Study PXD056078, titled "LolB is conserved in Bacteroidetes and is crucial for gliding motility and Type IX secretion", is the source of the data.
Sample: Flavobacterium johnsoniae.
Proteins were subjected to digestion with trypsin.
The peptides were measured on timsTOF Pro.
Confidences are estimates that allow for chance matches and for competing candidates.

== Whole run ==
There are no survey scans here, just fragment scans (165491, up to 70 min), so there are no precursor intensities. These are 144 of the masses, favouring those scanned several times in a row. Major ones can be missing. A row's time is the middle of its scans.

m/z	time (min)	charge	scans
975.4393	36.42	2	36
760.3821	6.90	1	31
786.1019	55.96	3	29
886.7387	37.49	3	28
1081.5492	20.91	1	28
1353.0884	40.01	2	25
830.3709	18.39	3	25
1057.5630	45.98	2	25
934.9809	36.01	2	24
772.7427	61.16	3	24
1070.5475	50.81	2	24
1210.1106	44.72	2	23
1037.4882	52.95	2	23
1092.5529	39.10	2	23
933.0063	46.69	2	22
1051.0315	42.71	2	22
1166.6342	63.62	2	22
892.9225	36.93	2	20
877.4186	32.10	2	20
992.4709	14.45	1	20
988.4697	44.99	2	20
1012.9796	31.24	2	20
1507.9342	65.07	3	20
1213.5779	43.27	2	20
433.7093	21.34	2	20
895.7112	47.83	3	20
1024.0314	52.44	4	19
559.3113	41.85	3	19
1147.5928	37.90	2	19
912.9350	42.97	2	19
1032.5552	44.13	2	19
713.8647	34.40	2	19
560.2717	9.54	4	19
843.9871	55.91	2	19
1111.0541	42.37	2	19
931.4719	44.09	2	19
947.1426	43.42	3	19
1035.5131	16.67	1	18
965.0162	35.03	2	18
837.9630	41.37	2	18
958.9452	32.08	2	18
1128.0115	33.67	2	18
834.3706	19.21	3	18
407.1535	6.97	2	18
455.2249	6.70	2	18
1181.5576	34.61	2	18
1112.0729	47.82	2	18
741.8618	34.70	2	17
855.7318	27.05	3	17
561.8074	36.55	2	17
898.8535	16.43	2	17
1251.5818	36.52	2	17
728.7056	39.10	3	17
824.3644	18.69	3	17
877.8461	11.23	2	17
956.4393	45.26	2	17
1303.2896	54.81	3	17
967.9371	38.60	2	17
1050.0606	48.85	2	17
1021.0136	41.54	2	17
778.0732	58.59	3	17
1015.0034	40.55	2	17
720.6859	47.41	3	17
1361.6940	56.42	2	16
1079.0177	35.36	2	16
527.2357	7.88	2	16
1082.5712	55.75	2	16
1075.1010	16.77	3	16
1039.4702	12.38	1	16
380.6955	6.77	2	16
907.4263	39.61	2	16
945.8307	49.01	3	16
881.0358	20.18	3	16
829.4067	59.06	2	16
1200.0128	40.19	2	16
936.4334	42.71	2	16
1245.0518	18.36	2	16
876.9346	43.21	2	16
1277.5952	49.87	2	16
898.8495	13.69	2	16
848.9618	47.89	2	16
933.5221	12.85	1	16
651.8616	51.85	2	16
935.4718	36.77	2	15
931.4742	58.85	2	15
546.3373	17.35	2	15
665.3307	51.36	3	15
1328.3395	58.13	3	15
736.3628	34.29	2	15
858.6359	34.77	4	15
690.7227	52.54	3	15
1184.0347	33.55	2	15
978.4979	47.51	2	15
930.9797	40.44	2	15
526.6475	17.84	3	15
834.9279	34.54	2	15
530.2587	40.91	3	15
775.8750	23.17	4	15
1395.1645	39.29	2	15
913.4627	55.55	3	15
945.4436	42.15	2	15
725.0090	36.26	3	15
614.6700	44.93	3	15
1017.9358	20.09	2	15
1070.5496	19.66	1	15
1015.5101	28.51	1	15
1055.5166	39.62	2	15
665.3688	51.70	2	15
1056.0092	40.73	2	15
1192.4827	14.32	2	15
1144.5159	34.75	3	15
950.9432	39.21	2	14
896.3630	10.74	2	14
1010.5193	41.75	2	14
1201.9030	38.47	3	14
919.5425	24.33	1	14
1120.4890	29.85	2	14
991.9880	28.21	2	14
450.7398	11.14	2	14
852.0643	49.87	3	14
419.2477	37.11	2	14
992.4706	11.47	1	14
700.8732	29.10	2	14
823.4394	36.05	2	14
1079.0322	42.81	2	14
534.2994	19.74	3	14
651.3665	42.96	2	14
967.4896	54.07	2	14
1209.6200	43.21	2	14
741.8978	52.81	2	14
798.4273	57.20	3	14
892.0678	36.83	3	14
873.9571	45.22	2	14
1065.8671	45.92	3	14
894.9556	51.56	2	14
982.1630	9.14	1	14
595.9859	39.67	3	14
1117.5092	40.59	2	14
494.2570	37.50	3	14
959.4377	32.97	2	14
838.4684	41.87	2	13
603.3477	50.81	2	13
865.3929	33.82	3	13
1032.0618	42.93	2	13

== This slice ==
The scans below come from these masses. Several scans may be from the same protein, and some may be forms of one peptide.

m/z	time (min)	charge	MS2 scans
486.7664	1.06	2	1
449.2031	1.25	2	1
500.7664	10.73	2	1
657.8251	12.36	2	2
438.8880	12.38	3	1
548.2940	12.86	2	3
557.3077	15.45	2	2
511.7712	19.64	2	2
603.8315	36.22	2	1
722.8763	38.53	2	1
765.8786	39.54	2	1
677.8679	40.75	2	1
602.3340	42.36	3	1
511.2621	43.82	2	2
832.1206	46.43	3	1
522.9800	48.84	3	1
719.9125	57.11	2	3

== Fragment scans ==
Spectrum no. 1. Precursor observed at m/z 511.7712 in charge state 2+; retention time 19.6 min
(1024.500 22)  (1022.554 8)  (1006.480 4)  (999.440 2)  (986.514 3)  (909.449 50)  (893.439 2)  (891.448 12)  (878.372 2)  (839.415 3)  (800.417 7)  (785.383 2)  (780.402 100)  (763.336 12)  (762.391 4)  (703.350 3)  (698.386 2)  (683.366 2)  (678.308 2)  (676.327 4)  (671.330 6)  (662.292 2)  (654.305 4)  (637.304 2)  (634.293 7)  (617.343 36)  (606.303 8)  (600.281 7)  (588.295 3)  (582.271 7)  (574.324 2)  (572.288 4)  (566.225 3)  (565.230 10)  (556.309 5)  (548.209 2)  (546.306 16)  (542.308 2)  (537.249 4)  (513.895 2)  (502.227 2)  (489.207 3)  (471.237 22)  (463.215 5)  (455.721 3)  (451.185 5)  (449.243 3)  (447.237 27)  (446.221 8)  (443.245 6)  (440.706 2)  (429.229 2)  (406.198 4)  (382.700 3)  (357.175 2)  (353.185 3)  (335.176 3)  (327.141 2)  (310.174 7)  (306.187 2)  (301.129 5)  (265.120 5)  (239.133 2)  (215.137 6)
Candidate: LEYAVHYK (almost certain)
Assigned peaks: {"215.137": "a2", "301.129": "HY internal", "310.174": "y2", "406.198": "b3", "429.229": "y3-H2O", "446.221": "y7-H2O(2+)", "447.237": "y3", "471.237": "YAVH internal", "546.306": "y4", "617.343": "y5", "780.402": "y6", "891.448": "y7-H2O", "909.449": "y7"}

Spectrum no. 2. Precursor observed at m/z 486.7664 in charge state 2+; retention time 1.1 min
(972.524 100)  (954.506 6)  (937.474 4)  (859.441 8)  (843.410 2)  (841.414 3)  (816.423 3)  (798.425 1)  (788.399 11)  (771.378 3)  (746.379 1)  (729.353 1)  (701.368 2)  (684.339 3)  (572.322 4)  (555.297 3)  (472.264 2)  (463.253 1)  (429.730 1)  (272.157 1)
Candidate: LASEGSRPR (almost certain)
Assigned peaks: {"272.157": "b3", "555.297": "y5-NH3", "572.322": "y5", "684.339": "b7-NH3", "701.368": "b7", "771.378": "y7-NH3", "788.399": "y7", "798.425": "b8", "841.414": "y8-H2O", "859.441": "y8", "972.524": "precursor"}

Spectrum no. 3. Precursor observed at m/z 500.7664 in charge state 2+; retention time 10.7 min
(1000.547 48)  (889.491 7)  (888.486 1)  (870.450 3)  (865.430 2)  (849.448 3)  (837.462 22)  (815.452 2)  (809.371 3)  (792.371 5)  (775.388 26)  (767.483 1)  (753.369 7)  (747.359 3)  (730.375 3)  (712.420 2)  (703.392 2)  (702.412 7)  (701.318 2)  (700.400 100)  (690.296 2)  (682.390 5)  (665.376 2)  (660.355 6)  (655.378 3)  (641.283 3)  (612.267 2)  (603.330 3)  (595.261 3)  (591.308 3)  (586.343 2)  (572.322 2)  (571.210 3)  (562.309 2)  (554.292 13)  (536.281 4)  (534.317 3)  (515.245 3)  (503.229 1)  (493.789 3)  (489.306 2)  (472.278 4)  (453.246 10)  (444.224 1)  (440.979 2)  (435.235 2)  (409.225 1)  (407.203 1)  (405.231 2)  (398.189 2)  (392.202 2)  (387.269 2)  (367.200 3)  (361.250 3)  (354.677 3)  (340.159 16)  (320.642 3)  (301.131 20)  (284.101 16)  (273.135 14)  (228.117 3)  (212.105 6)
Candidate: YHPNQLTK (almost certain)
Assigned peaks: {"212.105": "PN internal", "273.135": "a2", "301.131": "b2", "320.642": "b5(2+)", "361.250": "y3", "398.189": "b3", "453.246": "PNQL internal", "472.278": "y4-NH3", "489.306": "y4", "554.292": "PNQLT internal", "682.390": "y6-H2O", "700.400": "y6", "753.369": "b6", "837.462": "y7"}

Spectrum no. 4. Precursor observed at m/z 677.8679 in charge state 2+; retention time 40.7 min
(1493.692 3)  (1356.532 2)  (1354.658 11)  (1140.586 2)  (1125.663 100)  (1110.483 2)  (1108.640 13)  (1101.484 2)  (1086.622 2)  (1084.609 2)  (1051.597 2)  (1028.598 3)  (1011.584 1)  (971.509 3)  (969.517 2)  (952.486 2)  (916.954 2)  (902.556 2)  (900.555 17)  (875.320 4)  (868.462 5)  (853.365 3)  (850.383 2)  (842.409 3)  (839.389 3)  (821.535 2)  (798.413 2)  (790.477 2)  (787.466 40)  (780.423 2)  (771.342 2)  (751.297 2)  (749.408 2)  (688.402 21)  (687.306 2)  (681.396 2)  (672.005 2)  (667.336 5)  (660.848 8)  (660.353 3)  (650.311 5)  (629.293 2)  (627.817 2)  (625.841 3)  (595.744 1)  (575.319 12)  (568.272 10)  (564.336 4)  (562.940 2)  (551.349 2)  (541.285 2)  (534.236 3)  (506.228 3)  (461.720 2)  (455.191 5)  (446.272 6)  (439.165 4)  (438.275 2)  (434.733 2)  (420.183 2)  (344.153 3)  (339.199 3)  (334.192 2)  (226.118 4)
Candidate: DNPQIVLEIASR (almost certain)
Assigned peaks: {"226.118": "PQ internal", "446.272": "y4", "455.191": "b4", "568.272": "b5", "575.319": "y5", "650.311": "b6-NH3", "667.336": "b6", "688.402": "y6", "780.423": "b7", "787.466": "y7", "900.555": "y8", "1011.584": "y9-NH3", "1028.598": "y9", "1108.640": "y10-NH3", "1125.663": "y10"}

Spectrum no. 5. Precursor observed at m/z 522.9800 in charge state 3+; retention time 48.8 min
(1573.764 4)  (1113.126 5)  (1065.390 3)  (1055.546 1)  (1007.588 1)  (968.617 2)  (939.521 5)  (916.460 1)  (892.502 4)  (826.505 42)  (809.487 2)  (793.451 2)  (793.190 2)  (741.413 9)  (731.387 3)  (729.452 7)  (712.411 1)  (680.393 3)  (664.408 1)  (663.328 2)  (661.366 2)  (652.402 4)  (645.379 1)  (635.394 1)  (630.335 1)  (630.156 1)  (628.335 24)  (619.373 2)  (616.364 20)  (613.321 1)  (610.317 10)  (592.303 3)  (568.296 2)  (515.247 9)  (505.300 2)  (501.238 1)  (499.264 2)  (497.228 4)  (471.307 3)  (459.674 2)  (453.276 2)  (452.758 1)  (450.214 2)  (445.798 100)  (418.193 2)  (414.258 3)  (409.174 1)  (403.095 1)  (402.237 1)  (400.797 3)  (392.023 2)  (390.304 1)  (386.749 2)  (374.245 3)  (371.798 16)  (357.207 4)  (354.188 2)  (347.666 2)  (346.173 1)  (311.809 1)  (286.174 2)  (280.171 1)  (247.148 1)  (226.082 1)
Candidate: KDPSSILPILENLK (highly likely)
Assigned peaks: {"357.207": "y3-NH3", "374.245": "y3", "497.228": "b5-H2O", "515.247": "b5", "610.317": "b6-H2O", "616.364": "y5", "628.335": "b6", "712.411": "y6-NH3", "729.452": "y6", "741.413": "b7", "809.487": "y7-NH3", "826.505": "y7"}

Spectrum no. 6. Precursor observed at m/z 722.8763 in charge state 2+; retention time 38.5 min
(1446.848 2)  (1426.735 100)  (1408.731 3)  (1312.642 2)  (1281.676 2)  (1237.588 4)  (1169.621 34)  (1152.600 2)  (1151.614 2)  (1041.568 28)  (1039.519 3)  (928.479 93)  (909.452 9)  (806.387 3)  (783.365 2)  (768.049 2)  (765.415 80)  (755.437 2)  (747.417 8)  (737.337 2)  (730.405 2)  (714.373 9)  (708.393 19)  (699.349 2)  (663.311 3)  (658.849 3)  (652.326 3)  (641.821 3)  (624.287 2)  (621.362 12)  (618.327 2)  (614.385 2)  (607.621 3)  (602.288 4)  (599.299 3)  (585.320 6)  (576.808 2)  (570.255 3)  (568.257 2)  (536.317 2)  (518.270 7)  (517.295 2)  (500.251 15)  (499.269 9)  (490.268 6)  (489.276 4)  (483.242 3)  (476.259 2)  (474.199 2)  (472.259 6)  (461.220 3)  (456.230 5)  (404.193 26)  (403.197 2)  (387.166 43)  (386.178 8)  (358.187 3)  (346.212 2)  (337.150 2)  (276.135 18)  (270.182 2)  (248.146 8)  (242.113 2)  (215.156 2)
Candidate: QFQIYGSPYLTK (almost certain)
Assigned peaks: {"242.113": "GSP internal", "276.135": "b2", "387.166": "b3-NH3", "404.193": "b3", "456.230": "y8-NH3(2+)", "499.269": "b4-H2O", "500.251": "b4-NH3", "585.320": "y10(2+)", "621.362": "y5", "658.849": "y11(2+)", "663.311": "b5-NH3", "708.393": "y6", "765.415": "y7", "806.387": "b7-H2O", "928.479": "y8", "1041.568": "y9", "1151.614": "y10-H2O", "1152.600": "y10-NH3", "1169.621": "y10"}

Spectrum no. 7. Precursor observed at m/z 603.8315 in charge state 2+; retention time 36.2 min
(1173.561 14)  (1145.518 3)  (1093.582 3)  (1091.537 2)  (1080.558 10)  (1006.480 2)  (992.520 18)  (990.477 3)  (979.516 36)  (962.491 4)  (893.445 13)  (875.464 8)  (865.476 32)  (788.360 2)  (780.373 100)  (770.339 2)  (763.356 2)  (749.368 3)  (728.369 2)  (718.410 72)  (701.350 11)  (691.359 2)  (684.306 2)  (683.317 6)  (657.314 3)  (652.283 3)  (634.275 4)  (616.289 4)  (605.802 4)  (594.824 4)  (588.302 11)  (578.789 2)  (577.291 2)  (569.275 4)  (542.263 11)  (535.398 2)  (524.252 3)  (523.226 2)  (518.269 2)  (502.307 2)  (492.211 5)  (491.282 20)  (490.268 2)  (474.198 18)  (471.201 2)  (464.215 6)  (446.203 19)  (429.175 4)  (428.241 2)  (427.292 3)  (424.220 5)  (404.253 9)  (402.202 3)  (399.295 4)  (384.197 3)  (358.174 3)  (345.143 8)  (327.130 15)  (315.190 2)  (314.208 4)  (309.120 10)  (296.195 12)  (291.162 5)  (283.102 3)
Candidate: LTVIPC(cam)VNYK (almost certain)
Assigned peaks: {"296.195": "b3-H2O", "314.208": "b3", "399.295": "a4", "424.220": "y3", "427.292": "b4", "471.201": "PC(cam)VN internal", "594.824": "precursor-H2O(2+)", "683.317": "y5", "763.356": "y6-NH3", "780.373": "y6", "893.445": "y7", "992.520": "y8", "1093.582": "y9"}

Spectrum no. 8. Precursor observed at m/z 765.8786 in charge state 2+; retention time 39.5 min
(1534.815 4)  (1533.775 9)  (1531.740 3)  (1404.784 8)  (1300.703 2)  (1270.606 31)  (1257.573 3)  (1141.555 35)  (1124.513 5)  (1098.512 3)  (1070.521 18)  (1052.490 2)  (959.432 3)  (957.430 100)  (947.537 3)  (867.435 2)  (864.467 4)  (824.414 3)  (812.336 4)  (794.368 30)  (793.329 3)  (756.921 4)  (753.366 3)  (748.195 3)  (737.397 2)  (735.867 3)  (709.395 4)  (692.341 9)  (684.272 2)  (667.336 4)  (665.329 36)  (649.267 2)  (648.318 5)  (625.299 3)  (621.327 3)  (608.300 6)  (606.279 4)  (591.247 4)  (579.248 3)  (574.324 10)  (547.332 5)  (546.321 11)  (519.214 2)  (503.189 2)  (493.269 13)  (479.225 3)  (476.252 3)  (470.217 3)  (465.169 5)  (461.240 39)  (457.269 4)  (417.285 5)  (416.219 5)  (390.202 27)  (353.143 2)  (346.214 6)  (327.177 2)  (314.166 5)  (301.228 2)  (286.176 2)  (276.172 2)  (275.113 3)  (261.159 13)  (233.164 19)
Candidate: FIEAIYEGDFAQK (almost certain)
Assigned peaks: {"233.164": "a2", "261.159": "b2", "346.214": "y3", "390.202": "b3", "461.240": "b4", "470.217": "y8-H2O(2+)", "476.252": "y4-NH3", "479.225": "y8(2+)", "493.269": "y4", "574.324": "b5", "608.300": "y5", "665.329": "y6", "692.341": "y12(2+)", "709.395": "a6", "737.397": "b6", "794.368": "y7", "957.430": "y8", "1052.490": "y9-H2O", "1070.521": "y9", "1124.513": "y10-NH3", "1141.555": "y10", "1270.606": "y11"}

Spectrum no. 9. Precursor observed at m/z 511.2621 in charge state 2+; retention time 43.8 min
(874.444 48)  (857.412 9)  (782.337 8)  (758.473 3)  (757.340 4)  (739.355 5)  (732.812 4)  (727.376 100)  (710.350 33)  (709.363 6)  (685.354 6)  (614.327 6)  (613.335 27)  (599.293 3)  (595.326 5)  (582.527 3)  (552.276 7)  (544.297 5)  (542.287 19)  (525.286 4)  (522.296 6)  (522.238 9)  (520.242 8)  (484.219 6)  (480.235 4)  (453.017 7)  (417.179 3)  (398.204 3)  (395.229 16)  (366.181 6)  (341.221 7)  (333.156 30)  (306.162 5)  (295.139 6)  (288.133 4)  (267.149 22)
Candidate: FFNAFFTK (almost certain)
Assigned peaks: {"267.149": "a2", "295.139": "b2", "333.156": "FNA internal", "366.181": "AFF internal", "395.229": "y3", "542.287": "y4", "595.326": "y5-H2O", "613.335": "y5", "709.363": "y6-H2O", "710.350": "y6-NH3", "727.376": "y6", "757.340": "b6-NH3", "874.444": "y7"}

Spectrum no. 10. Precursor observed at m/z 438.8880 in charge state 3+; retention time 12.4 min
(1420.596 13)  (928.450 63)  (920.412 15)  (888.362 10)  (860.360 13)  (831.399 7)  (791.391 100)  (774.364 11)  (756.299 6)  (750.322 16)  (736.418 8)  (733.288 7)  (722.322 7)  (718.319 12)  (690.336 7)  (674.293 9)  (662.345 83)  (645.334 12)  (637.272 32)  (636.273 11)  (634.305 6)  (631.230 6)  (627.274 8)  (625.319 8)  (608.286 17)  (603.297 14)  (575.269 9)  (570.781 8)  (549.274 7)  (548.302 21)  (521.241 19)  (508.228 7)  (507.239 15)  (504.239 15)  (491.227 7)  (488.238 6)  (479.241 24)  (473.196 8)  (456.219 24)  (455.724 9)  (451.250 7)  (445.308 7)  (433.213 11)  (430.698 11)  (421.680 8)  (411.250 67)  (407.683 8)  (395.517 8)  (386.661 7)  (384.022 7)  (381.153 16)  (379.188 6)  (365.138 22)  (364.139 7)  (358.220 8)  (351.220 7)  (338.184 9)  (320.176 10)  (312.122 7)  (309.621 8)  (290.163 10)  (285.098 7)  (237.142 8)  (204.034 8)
Candidate: WSLHENHHVR (almost certain)
Assigned peaks: {"338.184": "SLH internal", "381.153": "HEN internal", "411.250": "y3", "433.213": "precursor-NH3(3+)", "455.724": "y7-H2O(2+)", "456.219": "y7-NH3(2+)", "488.238": "NHHV internal", "521.241": "b8(2+)", "548.302": "y4", "570.781": "b9(2+)", "645.334": "y5-NH3", "662.345": "y5", "750.322": "b6-NH3", "774.364": "y6-NH3", "791.391": "y6", "928.450": "y7"}

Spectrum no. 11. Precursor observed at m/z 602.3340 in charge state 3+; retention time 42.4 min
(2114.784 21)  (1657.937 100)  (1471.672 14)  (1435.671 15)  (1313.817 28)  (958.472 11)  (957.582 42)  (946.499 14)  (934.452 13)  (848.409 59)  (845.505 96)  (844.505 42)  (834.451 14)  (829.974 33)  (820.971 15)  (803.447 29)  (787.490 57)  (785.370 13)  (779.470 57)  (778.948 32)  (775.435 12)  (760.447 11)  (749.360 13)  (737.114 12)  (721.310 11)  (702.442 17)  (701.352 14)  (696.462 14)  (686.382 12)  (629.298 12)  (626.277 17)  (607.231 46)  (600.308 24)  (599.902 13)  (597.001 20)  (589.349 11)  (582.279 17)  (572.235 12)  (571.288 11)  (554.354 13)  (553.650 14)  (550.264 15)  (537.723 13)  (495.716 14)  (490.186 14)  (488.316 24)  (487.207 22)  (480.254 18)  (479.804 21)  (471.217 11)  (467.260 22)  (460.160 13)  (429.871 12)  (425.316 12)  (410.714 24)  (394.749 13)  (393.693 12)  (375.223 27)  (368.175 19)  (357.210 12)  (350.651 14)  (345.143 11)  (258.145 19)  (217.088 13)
Candidate: FTENDKIIGSVLLVEK (highly likely)
Assigned peaks: {"258.145": "y2-H2O", "345.143": "TEN internal", "357.210": "y3-H2O", "368.175": "b6(2+)", "375.223": "y3", "488.316": "y4", "599.902": "y11(2+)", "607.231": "b5", "778.948": "y14(2+)", "787.490": "y7", "820.971": "y15-NH3(2+)", "844.505": "y8", "848.409": "b7", "957.582": "y9", "1313.817": "y12", "1657.937": "y15"}

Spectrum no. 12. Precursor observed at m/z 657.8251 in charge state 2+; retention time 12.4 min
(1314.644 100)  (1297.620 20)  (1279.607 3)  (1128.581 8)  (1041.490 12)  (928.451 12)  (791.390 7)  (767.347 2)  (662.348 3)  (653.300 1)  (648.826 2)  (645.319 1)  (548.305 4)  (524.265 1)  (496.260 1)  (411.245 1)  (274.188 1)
The same neutral mass as scan 10, at another charge and at about the same time. Recurring here: scan 10's y3, y4, y5, y6 and y7.
Candidate: WSLHENHHVR (almost certain)
Assigned peaks: {"274.188": "y2", "411.245": "y3", "524.265": "b4", "548.305": "y4", "645.319": "y5-NH3", "648.826": "precursor-H2O(2+)", "653.300": "b5", "662.348": "y5", "767.347": "b6", "791.390": "y6", "928.451": "y7", "1314.644": "precursor"}

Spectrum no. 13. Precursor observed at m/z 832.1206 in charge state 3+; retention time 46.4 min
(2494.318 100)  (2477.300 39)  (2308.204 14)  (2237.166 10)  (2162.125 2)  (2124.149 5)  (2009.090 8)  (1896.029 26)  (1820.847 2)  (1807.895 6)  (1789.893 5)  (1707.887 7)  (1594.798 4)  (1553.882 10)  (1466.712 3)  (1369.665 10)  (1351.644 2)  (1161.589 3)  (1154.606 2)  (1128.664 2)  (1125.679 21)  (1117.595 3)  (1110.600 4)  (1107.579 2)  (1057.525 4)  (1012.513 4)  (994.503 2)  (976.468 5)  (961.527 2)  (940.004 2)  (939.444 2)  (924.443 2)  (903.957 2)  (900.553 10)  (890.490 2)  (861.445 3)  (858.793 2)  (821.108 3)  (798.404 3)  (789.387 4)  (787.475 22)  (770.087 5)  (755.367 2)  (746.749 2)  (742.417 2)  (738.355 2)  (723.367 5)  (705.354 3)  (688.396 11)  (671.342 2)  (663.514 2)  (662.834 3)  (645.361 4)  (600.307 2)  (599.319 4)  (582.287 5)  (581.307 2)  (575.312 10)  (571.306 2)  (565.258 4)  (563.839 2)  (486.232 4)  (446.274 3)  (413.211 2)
Relative to scan 4, this peptide measures about 1139.62 Da heavier. Recurring here: that scan's y4, y5, y6, y7, y8 and y10. Moved by the same mass: scan 4's b4 to 1594.798 (b15 here), b5 to 1707.887 (b16 here).
Candidate: SVANNLNDIAKDNPQIVLEIASR (almost certain)
Assigned peaks: {"446.274": "y4", "486.232": "b5", "575.312": "y5", "581.307": "b6-H2O", "582.287": "b6-NH3", "599.319": "b6", "688.396": "y6", "770.087": "y21(3+)", "787.475": "y7", "789.387": "b15-NH3(2+)", "900.553": "y8", "903.957": "b17(2+)", "924.443": "b9-NH3", "940.004": "y17-NH3(2+)", "994.503": "b10-H2O", "1012.513": "b10", "1110.600": "y20-NH3(2+)", "1125.679": "y10", "1154.606": "y21(2+)", "1351.644": "b13-H2O", "1369.665": "b13", "1466.712": "b14", "1553.882": "y14", "1594.798": "b15", "1707.887": "b16", "1789.893": "b17-NH3", "1896.029": "y17", "2009.090": "y18", "2162.125": "b20", "2237.166": "y20", "2308.204": "y21", "2494.318": "precursor"}

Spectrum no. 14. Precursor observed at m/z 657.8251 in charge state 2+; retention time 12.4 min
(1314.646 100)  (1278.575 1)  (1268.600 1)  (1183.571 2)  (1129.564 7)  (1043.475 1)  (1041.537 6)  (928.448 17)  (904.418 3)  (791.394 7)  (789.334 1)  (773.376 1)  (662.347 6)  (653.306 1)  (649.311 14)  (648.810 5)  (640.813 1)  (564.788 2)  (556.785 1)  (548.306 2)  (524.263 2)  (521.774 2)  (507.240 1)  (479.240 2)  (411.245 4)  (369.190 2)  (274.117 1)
Same precursor as scan 12 and at about the same time. Shared peaks include that scan's b4, b5, y3, y4, y5, y6 and y7.
Candidate: WSLHENHHVR (almost certain)
Assigned peaks: {"274.117": "b2", "369.190": "b3-H2O", "411.245": "y3", "524.263": "b4", "548.306": "y4", "564.788": "y9(2+)", "649.311": "precursor-NH3(2+)", "653.306": "b5", "662.347": "y5", "773.376": "y6-H2O", "791.394": "y6", "928.448": "y7", "1041.537": "y8", "1314.646": "precursor"}

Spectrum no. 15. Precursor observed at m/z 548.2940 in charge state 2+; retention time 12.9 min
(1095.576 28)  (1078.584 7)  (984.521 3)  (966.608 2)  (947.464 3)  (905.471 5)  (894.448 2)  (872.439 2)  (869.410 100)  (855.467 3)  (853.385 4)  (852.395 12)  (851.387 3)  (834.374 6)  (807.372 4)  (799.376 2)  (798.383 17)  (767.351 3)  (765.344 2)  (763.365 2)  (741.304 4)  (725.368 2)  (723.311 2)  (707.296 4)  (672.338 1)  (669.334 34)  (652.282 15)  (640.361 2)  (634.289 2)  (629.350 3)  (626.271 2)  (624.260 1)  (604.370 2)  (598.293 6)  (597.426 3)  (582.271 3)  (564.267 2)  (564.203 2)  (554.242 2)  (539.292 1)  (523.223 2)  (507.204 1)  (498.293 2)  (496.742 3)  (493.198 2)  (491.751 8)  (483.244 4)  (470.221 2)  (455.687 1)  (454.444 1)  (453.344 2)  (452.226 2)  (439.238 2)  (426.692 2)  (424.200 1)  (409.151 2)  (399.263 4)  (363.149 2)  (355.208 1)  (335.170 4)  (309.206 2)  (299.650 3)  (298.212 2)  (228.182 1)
Candidate: LLAEAENHAK (almost certain)
Assigned peaks: {"298.212": "b3", "299.650": "y5(2+)", "335.170": "y6(2+)", "355.208": "y3", "426.692": "y8-NH3(2+)", "452.226": "y4-NH3", "491.751": "y9(2+)", "498.293": "b5", "539.292": "precursor-H2O(2+)", "598.293": "y5", "669.334": "y6", "869.410": "y8", "1095.576": "precursor"}

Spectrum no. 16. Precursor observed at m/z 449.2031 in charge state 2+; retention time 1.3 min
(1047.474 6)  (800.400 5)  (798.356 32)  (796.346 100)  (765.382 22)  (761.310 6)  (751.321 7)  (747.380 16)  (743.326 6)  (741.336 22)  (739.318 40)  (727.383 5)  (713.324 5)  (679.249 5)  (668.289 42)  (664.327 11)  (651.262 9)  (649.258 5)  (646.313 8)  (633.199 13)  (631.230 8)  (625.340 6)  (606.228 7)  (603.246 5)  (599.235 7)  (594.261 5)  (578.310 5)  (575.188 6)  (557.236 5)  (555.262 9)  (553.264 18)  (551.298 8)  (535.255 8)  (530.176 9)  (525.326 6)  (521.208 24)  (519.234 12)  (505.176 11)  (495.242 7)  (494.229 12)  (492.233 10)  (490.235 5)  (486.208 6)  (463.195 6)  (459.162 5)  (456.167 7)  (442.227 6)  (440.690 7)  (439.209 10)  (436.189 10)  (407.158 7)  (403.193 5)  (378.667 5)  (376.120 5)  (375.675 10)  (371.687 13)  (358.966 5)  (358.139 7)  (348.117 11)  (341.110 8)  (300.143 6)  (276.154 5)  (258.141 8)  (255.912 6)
Candidate: TGADNYEK (almost certain)
Assigned peaks: {"258.141": "y2-H2O", "276.154": "y2", "407.158": "NYE internal", "440.690": "precursor-NH3(2+)", "535.255": "y4-H2O", "553.264": "y4", "651.262": "y5-NH3", "668.289": "y5", "739.318": "y6", "796.346": "y7"}

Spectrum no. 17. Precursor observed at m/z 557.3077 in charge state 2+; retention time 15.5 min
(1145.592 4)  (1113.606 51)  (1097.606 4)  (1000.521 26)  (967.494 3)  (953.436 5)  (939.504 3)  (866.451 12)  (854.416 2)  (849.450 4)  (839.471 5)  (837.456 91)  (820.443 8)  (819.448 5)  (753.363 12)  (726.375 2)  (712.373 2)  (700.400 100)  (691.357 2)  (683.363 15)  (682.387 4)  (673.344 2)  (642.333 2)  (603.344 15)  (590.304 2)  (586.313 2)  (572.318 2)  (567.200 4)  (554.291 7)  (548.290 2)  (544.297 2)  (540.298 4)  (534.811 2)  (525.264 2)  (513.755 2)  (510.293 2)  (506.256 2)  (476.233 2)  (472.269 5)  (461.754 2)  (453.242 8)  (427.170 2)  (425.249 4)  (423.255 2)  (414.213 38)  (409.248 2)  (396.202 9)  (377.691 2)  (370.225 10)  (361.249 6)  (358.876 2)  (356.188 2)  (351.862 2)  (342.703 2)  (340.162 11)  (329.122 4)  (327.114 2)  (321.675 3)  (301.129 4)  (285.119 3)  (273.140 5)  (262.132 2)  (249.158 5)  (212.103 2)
Relative to scan 3, this peptide measures about 113.08 Da heavier. The peaks in common include scan 3's y3, y6 and y7. Moved by the same mass: scan 3's b2 to 414.213 (b3 here), b6 to 866.451 (b7 here).
Candidate: IYHPNQLTK (almost certain)
Assigned peaks: {"212.103": "PN internal", "249.158": "a2", "301.129": "YH internal", "340.162": "PNQ internal", "361.249": "y3", "396.202": "b3-H2O", "414.213": "b3", "453.242": "PNQL internal", "472.269": "y4-NH3", "554.291": "PNQLT internal", "586.313": "y5-NH3", "603.344": "y5", "682.387": "y6-H2O", "683.363": "y6-NH3", "700.400": "y6", "753.363": "b6", "819.448": "y7-H2O", "837.456": "y7", "866.451": "b7", "939.504": "a8", "967.494": "b8", "1000.521": "y8", "1113.606": "precursor"}

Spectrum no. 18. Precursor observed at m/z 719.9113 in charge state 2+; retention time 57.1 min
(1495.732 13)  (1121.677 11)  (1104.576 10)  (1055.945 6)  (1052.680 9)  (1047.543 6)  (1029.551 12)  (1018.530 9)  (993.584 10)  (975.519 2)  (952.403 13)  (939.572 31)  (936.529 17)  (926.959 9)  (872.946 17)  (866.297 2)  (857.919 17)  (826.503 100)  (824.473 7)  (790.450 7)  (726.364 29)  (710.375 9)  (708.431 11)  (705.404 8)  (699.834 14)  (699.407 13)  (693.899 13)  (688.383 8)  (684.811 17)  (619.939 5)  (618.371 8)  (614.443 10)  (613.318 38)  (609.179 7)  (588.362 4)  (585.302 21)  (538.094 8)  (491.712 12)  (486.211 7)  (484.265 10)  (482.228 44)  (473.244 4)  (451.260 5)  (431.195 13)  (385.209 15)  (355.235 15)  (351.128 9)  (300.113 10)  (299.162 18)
Candidate: DPSSILPILENLK (highly likely)
Assigned peaks: {"385.209": "PSSI internal", "482.228": "b5-H2O", "613.318": "b6", "710.375": "b7", "826.503": "y7", "936.529": "b9", "939.572": "y8", "1052.680": "y9", "1121.677": "y10-H2O"}

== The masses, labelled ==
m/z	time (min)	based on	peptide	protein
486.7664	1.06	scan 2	LASEGSRPR	HEAT domain containing protein (A5FE65)
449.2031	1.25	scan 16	TGADNYEK	Uncharacterized conserved protein YbbC, DUF1343 family (A0A1M5J472)
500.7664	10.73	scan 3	YHPNQLTK	HEAT domain containing protein (A5FE65)
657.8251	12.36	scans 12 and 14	WSLHENHHVR	HEAT domain containing protein (A5FE65)
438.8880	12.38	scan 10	WSLHENHHVR	HEAT domain containing protein (A5FE65)
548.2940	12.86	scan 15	LLAEAENHAK	GCN5-related N-acetyltransferase (A5FGS0)
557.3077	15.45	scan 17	IYHPNQLTK	HEAT domain containing protein (A5FE65)
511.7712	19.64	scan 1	LEYAVHYK	HEAT domain containing protein (A5FE65)
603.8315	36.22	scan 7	LTVIPC(cam)VNYK	Uncharacterized conserved protein YbbC, DUF1343 family (A0A1M5J472)
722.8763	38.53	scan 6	QFQIYGSPYLTK	Uncharacterized conserved protein YbbC, DUF1343 family (A0A1M5J472)
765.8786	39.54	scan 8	FIEAIYEGDFAQK	HEAT domain containing protein (A5FE65)
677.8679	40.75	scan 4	DNPQIVLEIASR	HEAT domain containing protein (A5FE65)
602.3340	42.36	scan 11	FTENDKIIGSVLLVEK	GCN5-related N-acetyltransferase (A5FGS0)
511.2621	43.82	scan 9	FFNAFFTK	Uncharacterized conserved protein YbbC, DUF1343 family (A0A1M5J472)
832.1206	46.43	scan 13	SVANNLNDIAKDNPQIVLEIASR	HEAT domain containing protein (A5FE65)
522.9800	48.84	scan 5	KDPSSILPILENLK	HEAT domain containing protein (A5FE65)
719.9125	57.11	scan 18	DPSSILPILENLK	HEAT domain containing protein (A5FE65)

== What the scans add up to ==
- Scans 1, 2, 3, 4, 5, 8, 10, 12, 13, 14, 17 and 18: 10 peptides of HEAT domain containing protein (Fjoh_3489, A5FE65). These scans cover residues 32-44, 144-153, 155-163, 175-188, 198-220, 294-301 and 318-326 of its 366 residues.
- Scans 6, 7, 9 and 16: 4 peptides of Uncharacterized conserved protein YbbC, DUF1343 family (SAMN05444388_102378, A0A1M5J472). These scans cover residues 43-50, 232-241, 285-296 and 351-358 of its 399 residues.
- Scans 11 and 15: 2 peptides of GCN5-related N-acetyltransferase (Fjoh_2568, A5FGS0). These scans cover residues 61-76 and 100-109 of its 168 residues.